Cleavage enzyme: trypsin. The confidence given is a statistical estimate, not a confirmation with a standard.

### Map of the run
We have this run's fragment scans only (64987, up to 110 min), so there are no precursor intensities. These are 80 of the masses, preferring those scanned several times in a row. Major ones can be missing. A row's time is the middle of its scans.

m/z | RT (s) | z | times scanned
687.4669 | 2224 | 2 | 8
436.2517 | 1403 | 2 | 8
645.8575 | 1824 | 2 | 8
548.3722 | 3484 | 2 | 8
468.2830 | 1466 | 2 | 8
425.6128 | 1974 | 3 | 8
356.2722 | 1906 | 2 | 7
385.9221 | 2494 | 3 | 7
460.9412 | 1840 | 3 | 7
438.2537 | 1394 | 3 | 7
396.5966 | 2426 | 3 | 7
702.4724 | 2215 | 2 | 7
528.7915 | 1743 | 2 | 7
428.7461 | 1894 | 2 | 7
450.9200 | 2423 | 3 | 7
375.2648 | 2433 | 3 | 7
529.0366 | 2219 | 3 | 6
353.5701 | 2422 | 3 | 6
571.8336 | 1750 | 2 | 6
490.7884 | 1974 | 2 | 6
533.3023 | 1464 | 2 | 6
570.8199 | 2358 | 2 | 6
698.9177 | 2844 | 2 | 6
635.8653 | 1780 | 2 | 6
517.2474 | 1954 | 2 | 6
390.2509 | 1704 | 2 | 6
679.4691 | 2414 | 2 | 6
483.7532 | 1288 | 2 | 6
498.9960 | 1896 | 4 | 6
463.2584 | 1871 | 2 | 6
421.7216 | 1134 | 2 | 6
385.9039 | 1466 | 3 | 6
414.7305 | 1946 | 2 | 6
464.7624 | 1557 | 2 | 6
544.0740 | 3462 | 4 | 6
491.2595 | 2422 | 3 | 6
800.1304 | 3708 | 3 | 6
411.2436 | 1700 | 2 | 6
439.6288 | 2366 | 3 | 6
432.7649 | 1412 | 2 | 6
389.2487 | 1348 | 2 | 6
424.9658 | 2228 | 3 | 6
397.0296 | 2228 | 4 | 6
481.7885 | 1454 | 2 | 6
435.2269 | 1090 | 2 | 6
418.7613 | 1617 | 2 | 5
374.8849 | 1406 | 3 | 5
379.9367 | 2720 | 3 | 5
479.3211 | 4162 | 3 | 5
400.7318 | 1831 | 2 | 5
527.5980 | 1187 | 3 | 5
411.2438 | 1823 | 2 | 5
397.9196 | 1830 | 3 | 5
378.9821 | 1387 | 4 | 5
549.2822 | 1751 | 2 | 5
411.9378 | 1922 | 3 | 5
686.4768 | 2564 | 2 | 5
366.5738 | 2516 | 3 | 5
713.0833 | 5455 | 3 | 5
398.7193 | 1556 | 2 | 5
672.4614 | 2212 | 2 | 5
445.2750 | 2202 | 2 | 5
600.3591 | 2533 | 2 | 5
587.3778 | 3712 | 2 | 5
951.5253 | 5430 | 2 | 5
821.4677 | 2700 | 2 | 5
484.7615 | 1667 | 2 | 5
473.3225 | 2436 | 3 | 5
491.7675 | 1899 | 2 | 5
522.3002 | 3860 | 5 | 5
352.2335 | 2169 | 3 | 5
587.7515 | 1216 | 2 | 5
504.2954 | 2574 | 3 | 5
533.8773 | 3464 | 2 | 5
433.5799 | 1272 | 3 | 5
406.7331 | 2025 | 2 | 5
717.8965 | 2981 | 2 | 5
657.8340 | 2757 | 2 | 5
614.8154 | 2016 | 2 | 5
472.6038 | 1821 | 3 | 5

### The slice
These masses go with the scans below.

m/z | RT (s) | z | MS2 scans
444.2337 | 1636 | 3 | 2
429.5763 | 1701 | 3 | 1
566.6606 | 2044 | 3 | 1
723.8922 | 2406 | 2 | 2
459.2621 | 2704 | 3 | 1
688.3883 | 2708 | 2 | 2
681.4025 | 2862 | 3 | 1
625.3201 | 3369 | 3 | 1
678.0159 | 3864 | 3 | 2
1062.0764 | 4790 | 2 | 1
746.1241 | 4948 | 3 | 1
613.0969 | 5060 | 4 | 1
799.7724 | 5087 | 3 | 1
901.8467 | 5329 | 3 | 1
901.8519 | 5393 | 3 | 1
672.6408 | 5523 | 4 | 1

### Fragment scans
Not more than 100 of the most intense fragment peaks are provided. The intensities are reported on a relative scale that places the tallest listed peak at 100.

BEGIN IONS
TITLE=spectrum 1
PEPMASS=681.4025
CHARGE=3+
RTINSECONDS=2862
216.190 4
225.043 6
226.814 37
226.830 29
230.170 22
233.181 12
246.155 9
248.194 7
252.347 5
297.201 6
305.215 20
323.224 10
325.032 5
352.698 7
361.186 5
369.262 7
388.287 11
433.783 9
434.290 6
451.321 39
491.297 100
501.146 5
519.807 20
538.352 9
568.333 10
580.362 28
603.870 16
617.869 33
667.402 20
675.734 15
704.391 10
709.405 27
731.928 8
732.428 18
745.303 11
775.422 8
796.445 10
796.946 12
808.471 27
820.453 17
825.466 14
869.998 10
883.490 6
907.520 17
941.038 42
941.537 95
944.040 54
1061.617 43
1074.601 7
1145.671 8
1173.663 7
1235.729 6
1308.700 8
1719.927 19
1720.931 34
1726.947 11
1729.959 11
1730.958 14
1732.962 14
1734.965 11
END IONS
What each peak is: 305.215 (cleaved tag); 369.262 (b1 2+); 433.783 (b2 2+); 434.290 (y1-NH3); 451.321 (y1); 491.297 (b3 2+); 519.807 (b4 2+); 568.333 (b5 2+); 580.362 (y2); 617.869 (b6 2+); 667.402 (b7 2+); 675.734 (prec-NH3 3+); 709.405 (y3); 731.928 (b8 2+); 796.445 (b9 2+); 796.946 (b9 2+ 13C); 808.471 (y4); 1061.617 (y7)
Peptide matches:
1. (+304.21)-K(+304.21)EDGPVVEEK(+304.21) (firm)

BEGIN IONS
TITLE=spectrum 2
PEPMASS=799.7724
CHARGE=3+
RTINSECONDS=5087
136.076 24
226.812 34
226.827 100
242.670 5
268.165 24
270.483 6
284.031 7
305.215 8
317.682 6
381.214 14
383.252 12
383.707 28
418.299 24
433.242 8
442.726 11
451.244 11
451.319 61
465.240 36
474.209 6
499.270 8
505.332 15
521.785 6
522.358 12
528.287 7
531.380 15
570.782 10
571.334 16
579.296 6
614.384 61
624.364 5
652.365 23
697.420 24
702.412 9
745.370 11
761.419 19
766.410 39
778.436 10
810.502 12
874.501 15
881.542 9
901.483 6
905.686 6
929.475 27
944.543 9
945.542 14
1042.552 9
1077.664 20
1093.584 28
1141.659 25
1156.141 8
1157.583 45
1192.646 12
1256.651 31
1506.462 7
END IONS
What each peak is: 136.076 (immonium Y); 268.165 (int. PVA); 305.215 (cleaved tag); 381.214 (y3 2+); 418.299 (b1); 451.319 (y1); 505.332 (b2); 528.287 (int. PVALM(+15.99)); 571.334 (y7 2+); 614.384 (y2); 624.364 (a3); 652.365 (b3); 697.420 (y3-CH4SO); 702.412 (b4-CH4SO); 761.419 (y3); 766.410 (b4); 778.436 (prec-CH4SO 3+); 810.502 (y4-CH4SO); 874.501 (y4); 881.542 (y5-CH4SO); 901.483 (a5); 929.475 (b5); 945.542 (y5); 1042.552 (b6); 1077.664 (y7-CH4SO); 1093.584 (b7-CH4SO); 1141.659 (y7); 1157.583 (b7); 1192.646 (b8-CH4SO); 1256.651 (b8)
Peptide matches:
1. (+304.21)-ISM(+15.99)NYLDVPVALM(+15.99)YK(+304.21) (firm)

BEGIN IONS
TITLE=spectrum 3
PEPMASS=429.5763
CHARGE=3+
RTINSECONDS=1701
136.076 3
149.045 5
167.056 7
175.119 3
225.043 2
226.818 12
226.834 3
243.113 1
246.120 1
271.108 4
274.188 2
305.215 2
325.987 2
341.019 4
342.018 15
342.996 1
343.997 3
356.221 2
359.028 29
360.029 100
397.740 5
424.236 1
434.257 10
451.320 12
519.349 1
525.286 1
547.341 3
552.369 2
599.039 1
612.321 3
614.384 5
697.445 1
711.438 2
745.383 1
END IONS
What each peak is: 175.119 (y1); 274.188 (y2); 305.215 (cleaved tag); 434.257 (b1); 519.349 (a2); 525.286 (y4); 547.341 (b2); 612.321 (y5)
Peptide matches:
1. (+304.21)-ELQSNHVR (good)

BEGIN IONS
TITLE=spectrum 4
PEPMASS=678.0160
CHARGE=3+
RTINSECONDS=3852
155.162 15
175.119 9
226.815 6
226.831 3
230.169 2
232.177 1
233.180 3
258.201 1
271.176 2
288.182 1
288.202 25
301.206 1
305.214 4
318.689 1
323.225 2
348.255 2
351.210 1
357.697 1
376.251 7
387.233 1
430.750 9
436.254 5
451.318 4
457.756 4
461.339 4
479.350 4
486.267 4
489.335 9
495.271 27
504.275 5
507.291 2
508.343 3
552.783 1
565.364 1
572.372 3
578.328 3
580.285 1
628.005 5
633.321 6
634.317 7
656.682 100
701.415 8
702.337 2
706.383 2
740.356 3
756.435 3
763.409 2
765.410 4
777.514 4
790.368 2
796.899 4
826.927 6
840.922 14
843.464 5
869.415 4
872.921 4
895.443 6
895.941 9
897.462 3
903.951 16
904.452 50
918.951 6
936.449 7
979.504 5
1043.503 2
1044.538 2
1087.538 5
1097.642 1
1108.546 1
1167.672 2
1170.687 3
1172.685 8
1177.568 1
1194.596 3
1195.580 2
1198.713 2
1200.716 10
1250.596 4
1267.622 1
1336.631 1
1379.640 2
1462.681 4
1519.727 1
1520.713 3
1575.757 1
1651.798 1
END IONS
What each peak is: 175.119 (y1); 271.176 (y2-NH3); 288.202 (y2); 305.214 (cleaved tag); 348.255 (a1); 376.251 (b1); 387.233 (y6 2+); 430.750 (y7 2+); 461.339 (a2); 486.267 (y4-H2O); 489.335 (b2); 495.271 (y8 2+); 504.275 (y4); 552.783 (y9 2+); 572.372 (b3-CH4SO); 634.317 (y10 2+); 656.682 (prec-CH4SO 3+); 701.415 (b4-CH4SO); 756.435 (y6-NH3); 765.410 (b4); 843.464 (y7-NH3); 872.921 (b12 2+); 979.504 (b6-CH4SO); 1043.503 (b6); 1087.538 (y9-NH3); 1108.546 (b7-CH4SO); 1195.580 (b8-CH4SO); 1250.596 (y10-NH3); 1267.622 (y10); 1379.640 (y11-NH3)
Peptide matches:
1. (+304.21)-ALM(+15.99)EYDESLRSELR (firm)

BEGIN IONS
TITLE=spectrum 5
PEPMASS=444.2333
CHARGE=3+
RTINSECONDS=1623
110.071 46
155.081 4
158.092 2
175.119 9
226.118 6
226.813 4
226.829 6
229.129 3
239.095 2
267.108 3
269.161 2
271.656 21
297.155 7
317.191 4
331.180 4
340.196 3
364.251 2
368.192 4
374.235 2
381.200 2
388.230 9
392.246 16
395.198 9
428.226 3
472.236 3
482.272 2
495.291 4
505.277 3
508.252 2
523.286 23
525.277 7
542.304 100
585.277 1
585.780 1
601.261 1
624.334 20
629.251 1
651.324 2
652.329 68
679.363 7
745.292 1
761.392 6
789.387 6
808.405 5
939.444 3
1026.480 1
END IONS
What each peak is: 110.071 (immonium H); 155.081 (int. PG); 158.092 (y1-NH3); 175.119 (y1); 226.118 (int. PGA); 229.129 (y2-NH3); 267.108 (int. EH); 271.656 (y6 2+); 297.155 (int. PGAA); 317.191 (y3); 364.251 (a1); 368.192 (int. PGAAA); 388.230 (y4); 392.246 (b1); 395.198 (b4 2+); 428.226 (y5-NH3); 472.236 (b6 2+); 495.291 (a2); 505.277 (b2-H2O); 523.286 (b2); 525.277 (y6-NH3); 542.304 (y6); 624.334 (a3); 652.329 (b3); 679.363 (y7); 761.392 (a4); 789.387 (b4); 808.405 (y8); 939.444 (y9)
Peptide matches:
1. (+304.21)-SMEHPGAAAR (firm)

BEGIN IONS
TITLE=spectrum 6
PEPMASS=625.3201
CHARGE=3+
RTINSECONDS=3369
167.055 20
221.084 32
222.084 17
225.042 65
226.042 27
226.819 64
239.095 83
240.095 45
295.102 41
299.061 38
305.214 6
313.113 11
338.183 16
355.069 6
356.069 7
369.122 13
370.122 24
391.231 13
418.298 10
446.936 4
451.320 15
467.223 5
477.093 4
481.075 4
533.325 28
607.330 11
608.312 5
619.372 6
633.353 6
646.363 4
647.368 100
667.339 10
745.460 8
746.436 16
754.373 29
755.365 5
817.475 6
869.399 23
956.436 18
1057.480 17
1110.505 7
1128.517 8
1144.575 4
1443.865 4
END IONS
What each peak is: 305.214 (cleaved tag); 338.183 (y2); 418.298 (b1); 467.223 (y3); 533.325 (b2); 619.372 (a3); 647.368 (b3); 667.339 (y5); 746.436 (b4); 754.373 (y6); 817.475 (b5); 869.399 (y7); 956.436 (y8); 1057.480 (y9); 1110.505 (y10-H2O); 1128.517 (y10)
Peptide matches:
1. (+304.21)-LDNVATSN(+0.98)SSIEYR (firm)

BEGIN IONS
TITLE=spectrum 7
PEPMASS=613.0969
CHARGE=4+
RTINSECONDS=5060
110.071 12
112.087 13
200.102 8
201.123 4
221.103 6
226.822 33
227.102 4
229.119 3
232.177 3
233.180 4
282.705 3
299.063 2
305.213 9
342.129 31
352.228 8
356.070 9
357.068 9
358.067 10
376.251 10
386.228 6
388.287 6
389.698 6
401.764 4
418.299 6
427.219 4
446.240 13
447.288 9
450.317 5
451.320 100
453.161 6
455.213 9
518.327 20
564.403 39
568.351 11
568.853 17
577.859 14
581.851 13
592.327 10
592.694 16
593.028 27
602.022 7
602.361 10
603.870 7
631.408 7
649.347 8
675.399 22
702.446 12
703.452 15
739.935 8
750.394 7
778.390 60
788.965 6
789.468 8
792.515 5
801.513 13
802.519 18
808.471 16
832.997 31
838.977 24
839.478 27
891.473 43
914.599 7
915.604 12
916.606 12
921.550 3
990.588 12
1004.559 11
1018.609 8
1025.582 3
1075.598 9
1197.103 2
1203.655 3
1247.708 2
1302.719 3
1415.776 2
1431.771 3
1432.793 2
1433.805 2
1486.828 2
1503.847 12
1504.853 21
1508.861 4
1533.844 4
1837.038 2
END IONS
What each peak is: 282.705 (y2 2+); 305.213 (cleaved tag); 342.129 (int. PED); 376.251 (b1); 451.320 (y1); 455.213 (int. VEPE); 564.403 (y2); 592.327 (b3); 649.347 (b4); 750.394 (a5); 778.390 (b5); 792.515 (y4); 891.473 (b6); 921.550 (y5); 1004.559 (b7); 1018.609 (y6); 1075.598 (b8); 1203.655 (b9); 1302.719 (b10); 1431.771 (b11)
Peptide matches:
1. (+304.21)-ASEGELLAQVEPEDLIK(+304.21) (firm)

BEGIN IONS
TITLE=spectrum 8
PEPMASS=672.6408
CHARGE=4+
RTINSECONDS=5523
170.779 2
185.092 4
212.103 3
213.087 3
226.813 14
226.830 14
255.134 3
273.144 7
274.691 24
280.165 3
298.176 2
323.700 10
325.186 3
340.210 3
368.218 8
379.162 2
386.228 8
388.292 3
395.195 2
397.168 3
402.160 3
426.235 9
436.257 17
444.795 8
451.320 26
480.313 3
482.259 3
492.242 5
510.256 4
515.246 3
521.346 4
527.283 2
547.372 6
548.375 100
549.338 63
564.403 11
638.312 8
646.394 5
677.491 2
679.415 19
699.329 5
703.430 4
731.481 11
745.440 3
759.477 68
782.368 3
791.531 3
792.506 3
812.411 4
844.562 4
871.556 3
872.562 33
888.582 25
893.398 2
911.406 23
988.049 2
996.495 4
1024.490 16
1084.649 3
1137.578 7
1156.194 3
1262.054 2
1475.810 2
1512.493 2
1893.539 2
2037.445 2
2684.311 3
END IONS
What each peak is: 185.092 (int. PS); 213.087 (int. PD); 274.691 (y2 2+); 280.165 (int. PSL-H2O); 298.176 (int. PSL); 340.210 (y3 2+); 402.160 (int. QSGE); 426.235 (int. PSLQ); 436.257 (b1); 451.320 (y1); 510.256 (int. PDPSL); 521.346 (a2); 548.375 (y2); 549.338 (b2); 638.312 (int. PDPSLQ); 646.394 (b3); 679.415 (y3); 731.481 (a4); 759.477 (b4); 792.506 (y4); 844.562 (a5); 872.562 (b5); 1084.649 (b7)
Peptide matches:
1. (+304.21)-MLPLIPDPSLQSGEILMPK(+304.21) (firm)

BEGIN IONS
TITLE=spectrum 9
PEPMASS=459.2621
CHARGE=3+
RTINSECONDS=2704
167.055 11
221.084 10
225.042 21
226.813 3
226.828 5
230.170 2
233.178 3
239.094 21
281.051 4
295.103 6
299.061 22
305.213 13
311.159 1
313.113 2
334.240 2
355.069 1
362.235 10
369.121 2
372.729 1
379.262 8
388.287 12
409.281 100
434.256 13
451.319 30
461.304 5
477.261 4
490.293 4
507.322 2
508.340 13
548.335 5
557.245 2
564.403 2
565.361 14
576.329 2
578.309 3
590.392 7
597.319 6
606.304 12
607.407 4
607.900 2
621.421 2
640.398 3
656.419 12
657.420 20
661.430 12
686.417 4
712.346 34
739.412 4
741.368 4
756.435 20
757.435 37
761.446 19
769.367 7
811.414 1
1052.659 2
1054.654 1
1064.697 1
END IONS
What each peak is: 305.213 (cleaved tag); 334.240 (a1); 362.235 (b1); 451.319 (y1); 477.261 (b2); 508.340 (y2); 578.309 (a3); 606.304 (b3); 607.407 (y3); 741.368 (a4); 769.367 (b4)
Peptide matches:
1. (+304.21)-GDEYVGK(+304.21) (firm)

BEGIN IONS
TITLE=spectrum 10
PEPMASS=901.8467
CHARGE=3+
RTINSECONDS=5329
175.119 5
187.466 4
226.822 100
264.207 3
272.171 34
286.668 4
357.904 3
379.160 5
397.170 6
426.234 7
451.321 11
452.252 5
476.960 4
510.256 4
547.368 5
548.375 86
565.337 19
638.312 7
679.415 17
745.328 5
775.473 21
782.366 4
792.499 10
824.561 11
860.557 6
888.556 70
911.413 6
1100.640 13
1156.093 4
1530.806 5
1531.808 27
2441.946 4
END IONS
Against scan 8, this peptide measures about 15.98 Da heavier. Shared peaks include scan 8's y1, y2, y3 and y4. Moved by the same mass: that scan's b1 to 452.252, b4 to 775.473, b5 to 888.556, b7 to 1100.640.
What each peak is: 397.170 (int. PDPS); 426.234 (int. PSLQ); 451.321 (y1); 452.252 (b1); 510.256 (int. PDPSL); 548.375 (y2); 565.337 (b2); 679.415 (y3); 775.473 (b4); 792.499 (y4); 824.561 (b5-CH4SO); 860.557 (a5); 888.556 (b5); 1100.640 (b7)
Peptide matches:
1. (+304.21)-M(+15.99)LPLIPDPSLQSGEILMPK(+304.21) (firm)

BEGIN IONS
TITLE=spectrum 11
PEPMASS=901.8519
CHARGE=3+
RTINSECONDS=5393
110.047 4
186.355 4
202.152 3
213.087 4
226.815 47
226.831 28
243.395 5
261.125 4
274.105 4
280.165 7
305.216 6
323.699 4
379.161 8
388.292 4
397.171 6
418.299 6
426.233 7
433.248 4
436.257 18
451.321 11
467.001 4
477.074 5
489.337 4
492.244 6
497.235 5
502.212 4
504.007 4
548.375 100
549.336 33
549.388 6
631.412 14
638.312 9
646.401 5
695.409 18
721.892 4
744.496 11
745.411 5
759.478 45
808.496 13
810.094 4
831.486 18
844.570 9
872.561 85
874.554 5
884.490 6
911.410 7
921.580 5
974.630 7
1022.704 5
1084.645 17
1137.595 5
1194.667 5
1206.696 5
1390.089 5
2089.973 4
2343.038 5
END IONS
Compared with scan 8, the neutral mass is about 16.00 Da heavier. Shared peaks include that scan's b1, b2, b4, b5, b7, y1 and y2. Moved by the same mass: scan 8's y3 to 695.409, y4 to 808.496.
What each peak is: 213.087 (int. PD); 274.105 (int. SGE); 305.216 (cleaved tag); 397.171 (int. PDPS); 426.233 (int. PSLQ); 436.257 (b1); 451.321 (y1); 548.375 (y2); 549.336 (b2); 631.412 (y3-CH4SO); 638.312 (int. PDPSLQ); 695.409 (y3); 744.496 (y4-CH4SO); 759.478 (b4); 808.496 (y4); 844.570 (a5); 872.561 (b5); 921.580 (y5); 1084.645 (b7); 1194.667 (y8)
Peptide matches:
1. (+304.21)-MLPLIPDPSLQSGEILM(+15.99)PK(+304.21) (firm)

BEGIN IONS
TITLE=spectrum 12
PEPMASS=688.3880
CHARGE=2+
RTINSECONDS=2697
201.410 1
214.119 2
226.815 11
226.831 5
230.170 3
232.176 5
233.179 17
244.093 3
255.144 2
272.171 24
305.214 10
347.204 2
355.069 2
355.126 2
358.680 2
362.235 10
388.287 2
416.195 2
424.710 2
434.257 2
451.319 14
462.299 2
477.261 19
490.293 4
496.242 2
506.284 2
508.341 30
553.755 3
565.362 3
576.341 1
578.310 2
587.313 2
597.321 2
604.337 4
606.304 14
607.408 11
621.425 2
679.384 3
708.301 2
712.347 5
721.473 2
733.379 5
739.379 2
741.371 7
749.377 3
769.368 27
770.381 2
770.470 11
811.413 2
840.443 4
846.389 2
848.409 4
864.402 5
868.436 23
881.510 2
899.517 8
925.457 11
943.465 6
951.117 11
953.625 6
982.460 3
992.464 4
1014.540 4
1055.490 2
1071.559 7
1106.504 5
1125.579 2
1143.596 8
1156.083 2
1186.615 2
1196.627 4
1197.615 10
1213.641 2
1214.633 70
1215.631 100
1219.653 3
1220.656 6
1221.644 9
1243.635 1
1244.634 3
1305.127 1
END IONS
Same neutral mass as scan 9, at another charge and at about the same time. The peaks in common include scan 9's b1, b2, b3, b4, y1, y2 and y3.
What each peak is: 305.214 (cleaved tag); 362.235 (b1); 451.319 (y1); 477.261 (b2); 508.341 (y2); 578.310 (a3); 606.304 (b3); 607.408 (y3); 679.384 (prec-H2O 2+); 741.371 (a4); 769.368 (b4); 770.470 (y4); 840.443 (a5); 868.436 (b5); 881.510 (y5-H2O); 899.517 (y5); 925.457 (b6); 1014.540 (y6)
Peptide matches:
1. (+304.21)-GDEYVGK(+304.21) (firm)

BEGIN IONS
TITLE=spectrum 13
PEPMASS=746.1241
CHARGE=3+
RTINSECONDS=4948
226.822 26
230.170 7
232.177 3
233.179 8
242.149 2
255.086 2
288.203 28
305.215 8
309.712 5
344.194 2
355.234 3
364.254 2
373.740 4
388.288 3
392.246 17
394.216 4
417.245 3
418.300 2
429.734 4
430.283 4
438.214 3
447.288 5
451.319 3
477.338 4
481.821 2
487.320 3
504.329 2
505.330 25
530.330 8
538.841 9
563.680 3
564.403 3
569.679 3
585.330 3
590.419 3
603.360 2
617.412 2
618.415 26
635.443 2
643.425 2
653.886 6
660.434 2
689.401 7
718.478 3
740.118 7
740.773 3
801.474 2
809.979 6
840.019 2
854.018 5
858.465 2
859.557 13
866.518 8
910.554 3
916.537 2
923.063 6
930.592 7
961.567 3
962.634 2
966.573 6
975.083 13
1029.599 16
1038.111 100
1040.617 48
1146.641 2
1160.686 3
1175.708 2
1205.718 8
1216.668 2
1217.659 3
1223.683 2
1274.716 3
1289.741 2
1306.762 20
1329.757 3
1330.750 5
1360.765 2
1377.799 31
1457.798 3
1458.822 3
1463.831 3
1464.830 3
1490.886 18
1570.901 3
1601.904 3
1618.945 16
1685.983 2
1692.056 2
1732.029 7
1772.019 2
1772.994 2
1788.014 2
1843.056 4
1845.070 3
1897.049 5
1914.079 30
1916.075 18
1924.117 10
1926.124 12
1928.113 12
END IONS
What each peak is: 242.149 (int. LQ); 288.203 (y2); 305.215 (cleaved tag); 355.234 (int. LLQ); 364.254 (a1); 392.246 (b1); 417.245 (y3); 477.338 (a2); 481.821 (y5 2+); 487.320 (b2-H2O); 505.330 (b2); 530.330 (y4); 538.841 (y6 2+); 590.419 (a3); 603.360 (y7 2+); 618.415 (b3); 653.886 (y8 2+); 660.434 (int. NK(+304.21)L); 689.401 (y9 2+); 740.118 (prec-H2O 3+); 809.979 (y11 2+); 854.018 (b10 2+); 859.557 (b5); 866.518 (y12 2+); 910.554 (b11 2+); 923.063 (y13 2+); 930.592 (b6); 962.634 (y5); 966.573 (b12-NH3 2+); 975.083 (b12 2+); 1160.686 (b8); 1205.718 (y7); 1274.716 (b9); 1289.741 (y8-NH3); 1306.762 (y8); 1360.765 (y9-NH3); 1377.799 (y9); 1490.886 (y10); 1601.904 (y11-NH3); 1618.945 (y11); 1732.029 (y12)
Peptide matches:
1. (+304.21)-SLLQIATENK(+304.21)LEIR (firm)

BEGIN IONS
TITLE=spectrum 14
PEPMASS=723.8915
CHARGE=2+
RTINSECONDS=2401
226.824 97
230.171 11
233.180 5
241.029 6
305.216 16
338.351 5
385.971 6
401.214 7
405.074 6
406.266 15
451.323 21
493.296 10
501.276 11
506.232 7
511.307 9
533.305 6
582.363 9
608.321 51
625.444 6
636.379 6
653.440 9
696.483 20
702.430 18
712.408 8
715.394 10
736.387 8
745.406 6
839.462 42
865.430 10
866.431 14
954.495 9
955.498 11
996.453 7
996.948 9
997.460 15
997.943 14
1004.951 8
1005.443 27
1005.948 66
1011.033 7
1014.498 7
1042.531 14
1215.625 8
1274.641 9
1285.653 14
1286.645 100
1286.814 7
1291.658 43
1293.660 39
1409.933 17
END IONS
What each peak is: 305.216 (cleaved tag); 406.266 (b1); 451.323 (y1); 493.296 (b2); 582.363 (y2); 608.321 (b3); 715.394 (prec-NH3 2+); 736.387 (b5); 839.462 (y5); 865.430 (b6); 954.495 (y6); 955.498 (y6 13C); 996.453 (b7)
Peptide matches:
1. (+304.21)-TSN(+0.98)GAEMK(+304.21) (firm)

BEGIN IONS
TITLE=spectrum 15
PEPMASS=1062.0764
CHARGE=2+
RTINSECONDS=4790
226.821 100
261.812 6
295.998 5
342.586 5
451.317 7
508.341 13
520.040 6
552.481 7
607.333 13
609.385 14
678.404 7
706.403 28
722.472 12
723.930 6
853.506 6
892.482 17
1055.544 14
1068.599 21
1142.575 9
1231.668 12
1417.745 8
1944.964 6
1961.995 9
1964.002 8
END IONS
What each peak is: 451.317 (y1); 508.341 (y2); 607.333 (b3); 609.385 (y3); 678.404 (a4); 706.403 (b4); 722.472 (y4); 853.506 (y5); 892.482 (b5); 1055.544 (b6); 1068.599 (y7); 1142.575 (b7); 1231.668 (y8); 1417.745 (y9)
Peptide matches:
1. (+304.21)-NSTVWYSQMLTGK(+304.21) (firm)

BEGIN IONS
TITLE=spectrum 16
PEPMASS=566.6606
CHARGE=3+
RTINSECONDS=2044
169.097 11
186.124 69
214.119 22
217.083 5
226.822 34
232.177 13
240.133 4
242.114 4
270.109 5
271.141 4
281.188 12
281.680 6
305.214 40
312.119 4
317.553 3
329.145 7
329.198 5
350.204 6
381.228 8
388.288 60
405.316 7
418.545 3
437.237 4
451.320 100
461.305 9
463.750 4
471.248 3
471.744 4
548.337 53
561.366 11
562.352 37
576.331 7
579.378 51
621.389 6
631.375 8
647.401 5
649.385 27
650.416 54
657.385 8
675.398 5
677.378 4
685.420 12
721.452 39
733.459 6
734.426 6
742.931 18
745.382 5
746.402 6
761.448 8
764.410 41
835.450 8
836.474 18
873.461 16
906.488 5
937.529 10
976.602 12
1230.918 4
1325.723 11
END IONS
What each peak is: 186.124 (a2); 214.119 (b2); 217.083 (int. TD); 271.141 (int. AAQ); 281.680 (y2-NH3 2+); 305.214 (cleaved tag); 312.119 (b3-NH3); 329.145 (b3); 381.228 (b4 2+); 451.320 (y1); 548.337 (int. DK(+304.21)); 561.366 (y2-H2O); 562.352 (y2-NH3); 579.378 (y2); 631.375 (int. DK(+304.21)T-H2O); 647.401 (int. VDK(+304.21)); 649.385 (int. DK(+304.21)T); 650.416 (y3); 685.420 (y7 2+); 721.452 (y4); 734.426 (y8-NH3 2+); 742.931 (y8 2+); 761.448 (b4); 764.410 (int. DK(+304.21)TD); 836.474 (y5); 937.529 (y6)
Peptide matches:
1. NVDK(+304.21)TDAAQK(+304.21) (firm)

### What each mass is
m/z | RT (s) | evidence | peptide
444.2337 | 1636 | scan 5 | (+304.21)-SMEHPGAAAR
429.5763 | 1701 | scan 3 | (+304.21)-ELQSNHVR
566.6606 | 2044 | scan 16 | NVDK(+304.21)TDAAQK(+304.21)
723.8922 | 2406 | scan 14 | (+304.21)-TSN(+0.98)GAEMK(+304.21)
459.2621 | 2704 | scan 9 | (+304.21)-GDEYVGK(+304.21)
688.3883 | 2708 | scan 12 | (+304.21)-GDEYVGK(+304.21)
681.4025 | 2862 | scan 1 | (+304.21)-K(+304.21)EDGPVVEEK(+304.21)
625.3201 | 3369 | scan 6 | (+304.21)-LDNVATSN(+0.98)SSIEYR
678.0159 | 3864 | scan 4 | (+304.21)-ALM(+15.99)EYDESLRSELR
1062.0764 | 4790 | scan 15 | (+304.21)-NSTVWYSQMLTGK(+304.21)
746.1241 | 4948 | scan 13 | (+304.21)-SLLQIATENK(+304.21)LEIR
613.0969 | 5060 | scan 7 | (+304.21)-ASEGELLAQVEPEDLIK(+304.21)
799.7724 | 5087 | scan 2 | (+304.21)-ISM(+15.99)NYLDVPVALM(+15.99)YK(+304.21)
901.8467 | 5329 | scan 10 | (+304.21)-M(+15.99)LPLIPDPSLQSGEILMPK(+304.21)
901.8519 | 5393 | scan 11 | (+304.21)-MLPLIPDPSLQSGEILM(+15.99)PK(+304.21)
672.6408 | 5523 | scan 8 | (+304.21)-MLPLIPDPSLQSGEILMPK(+304.21)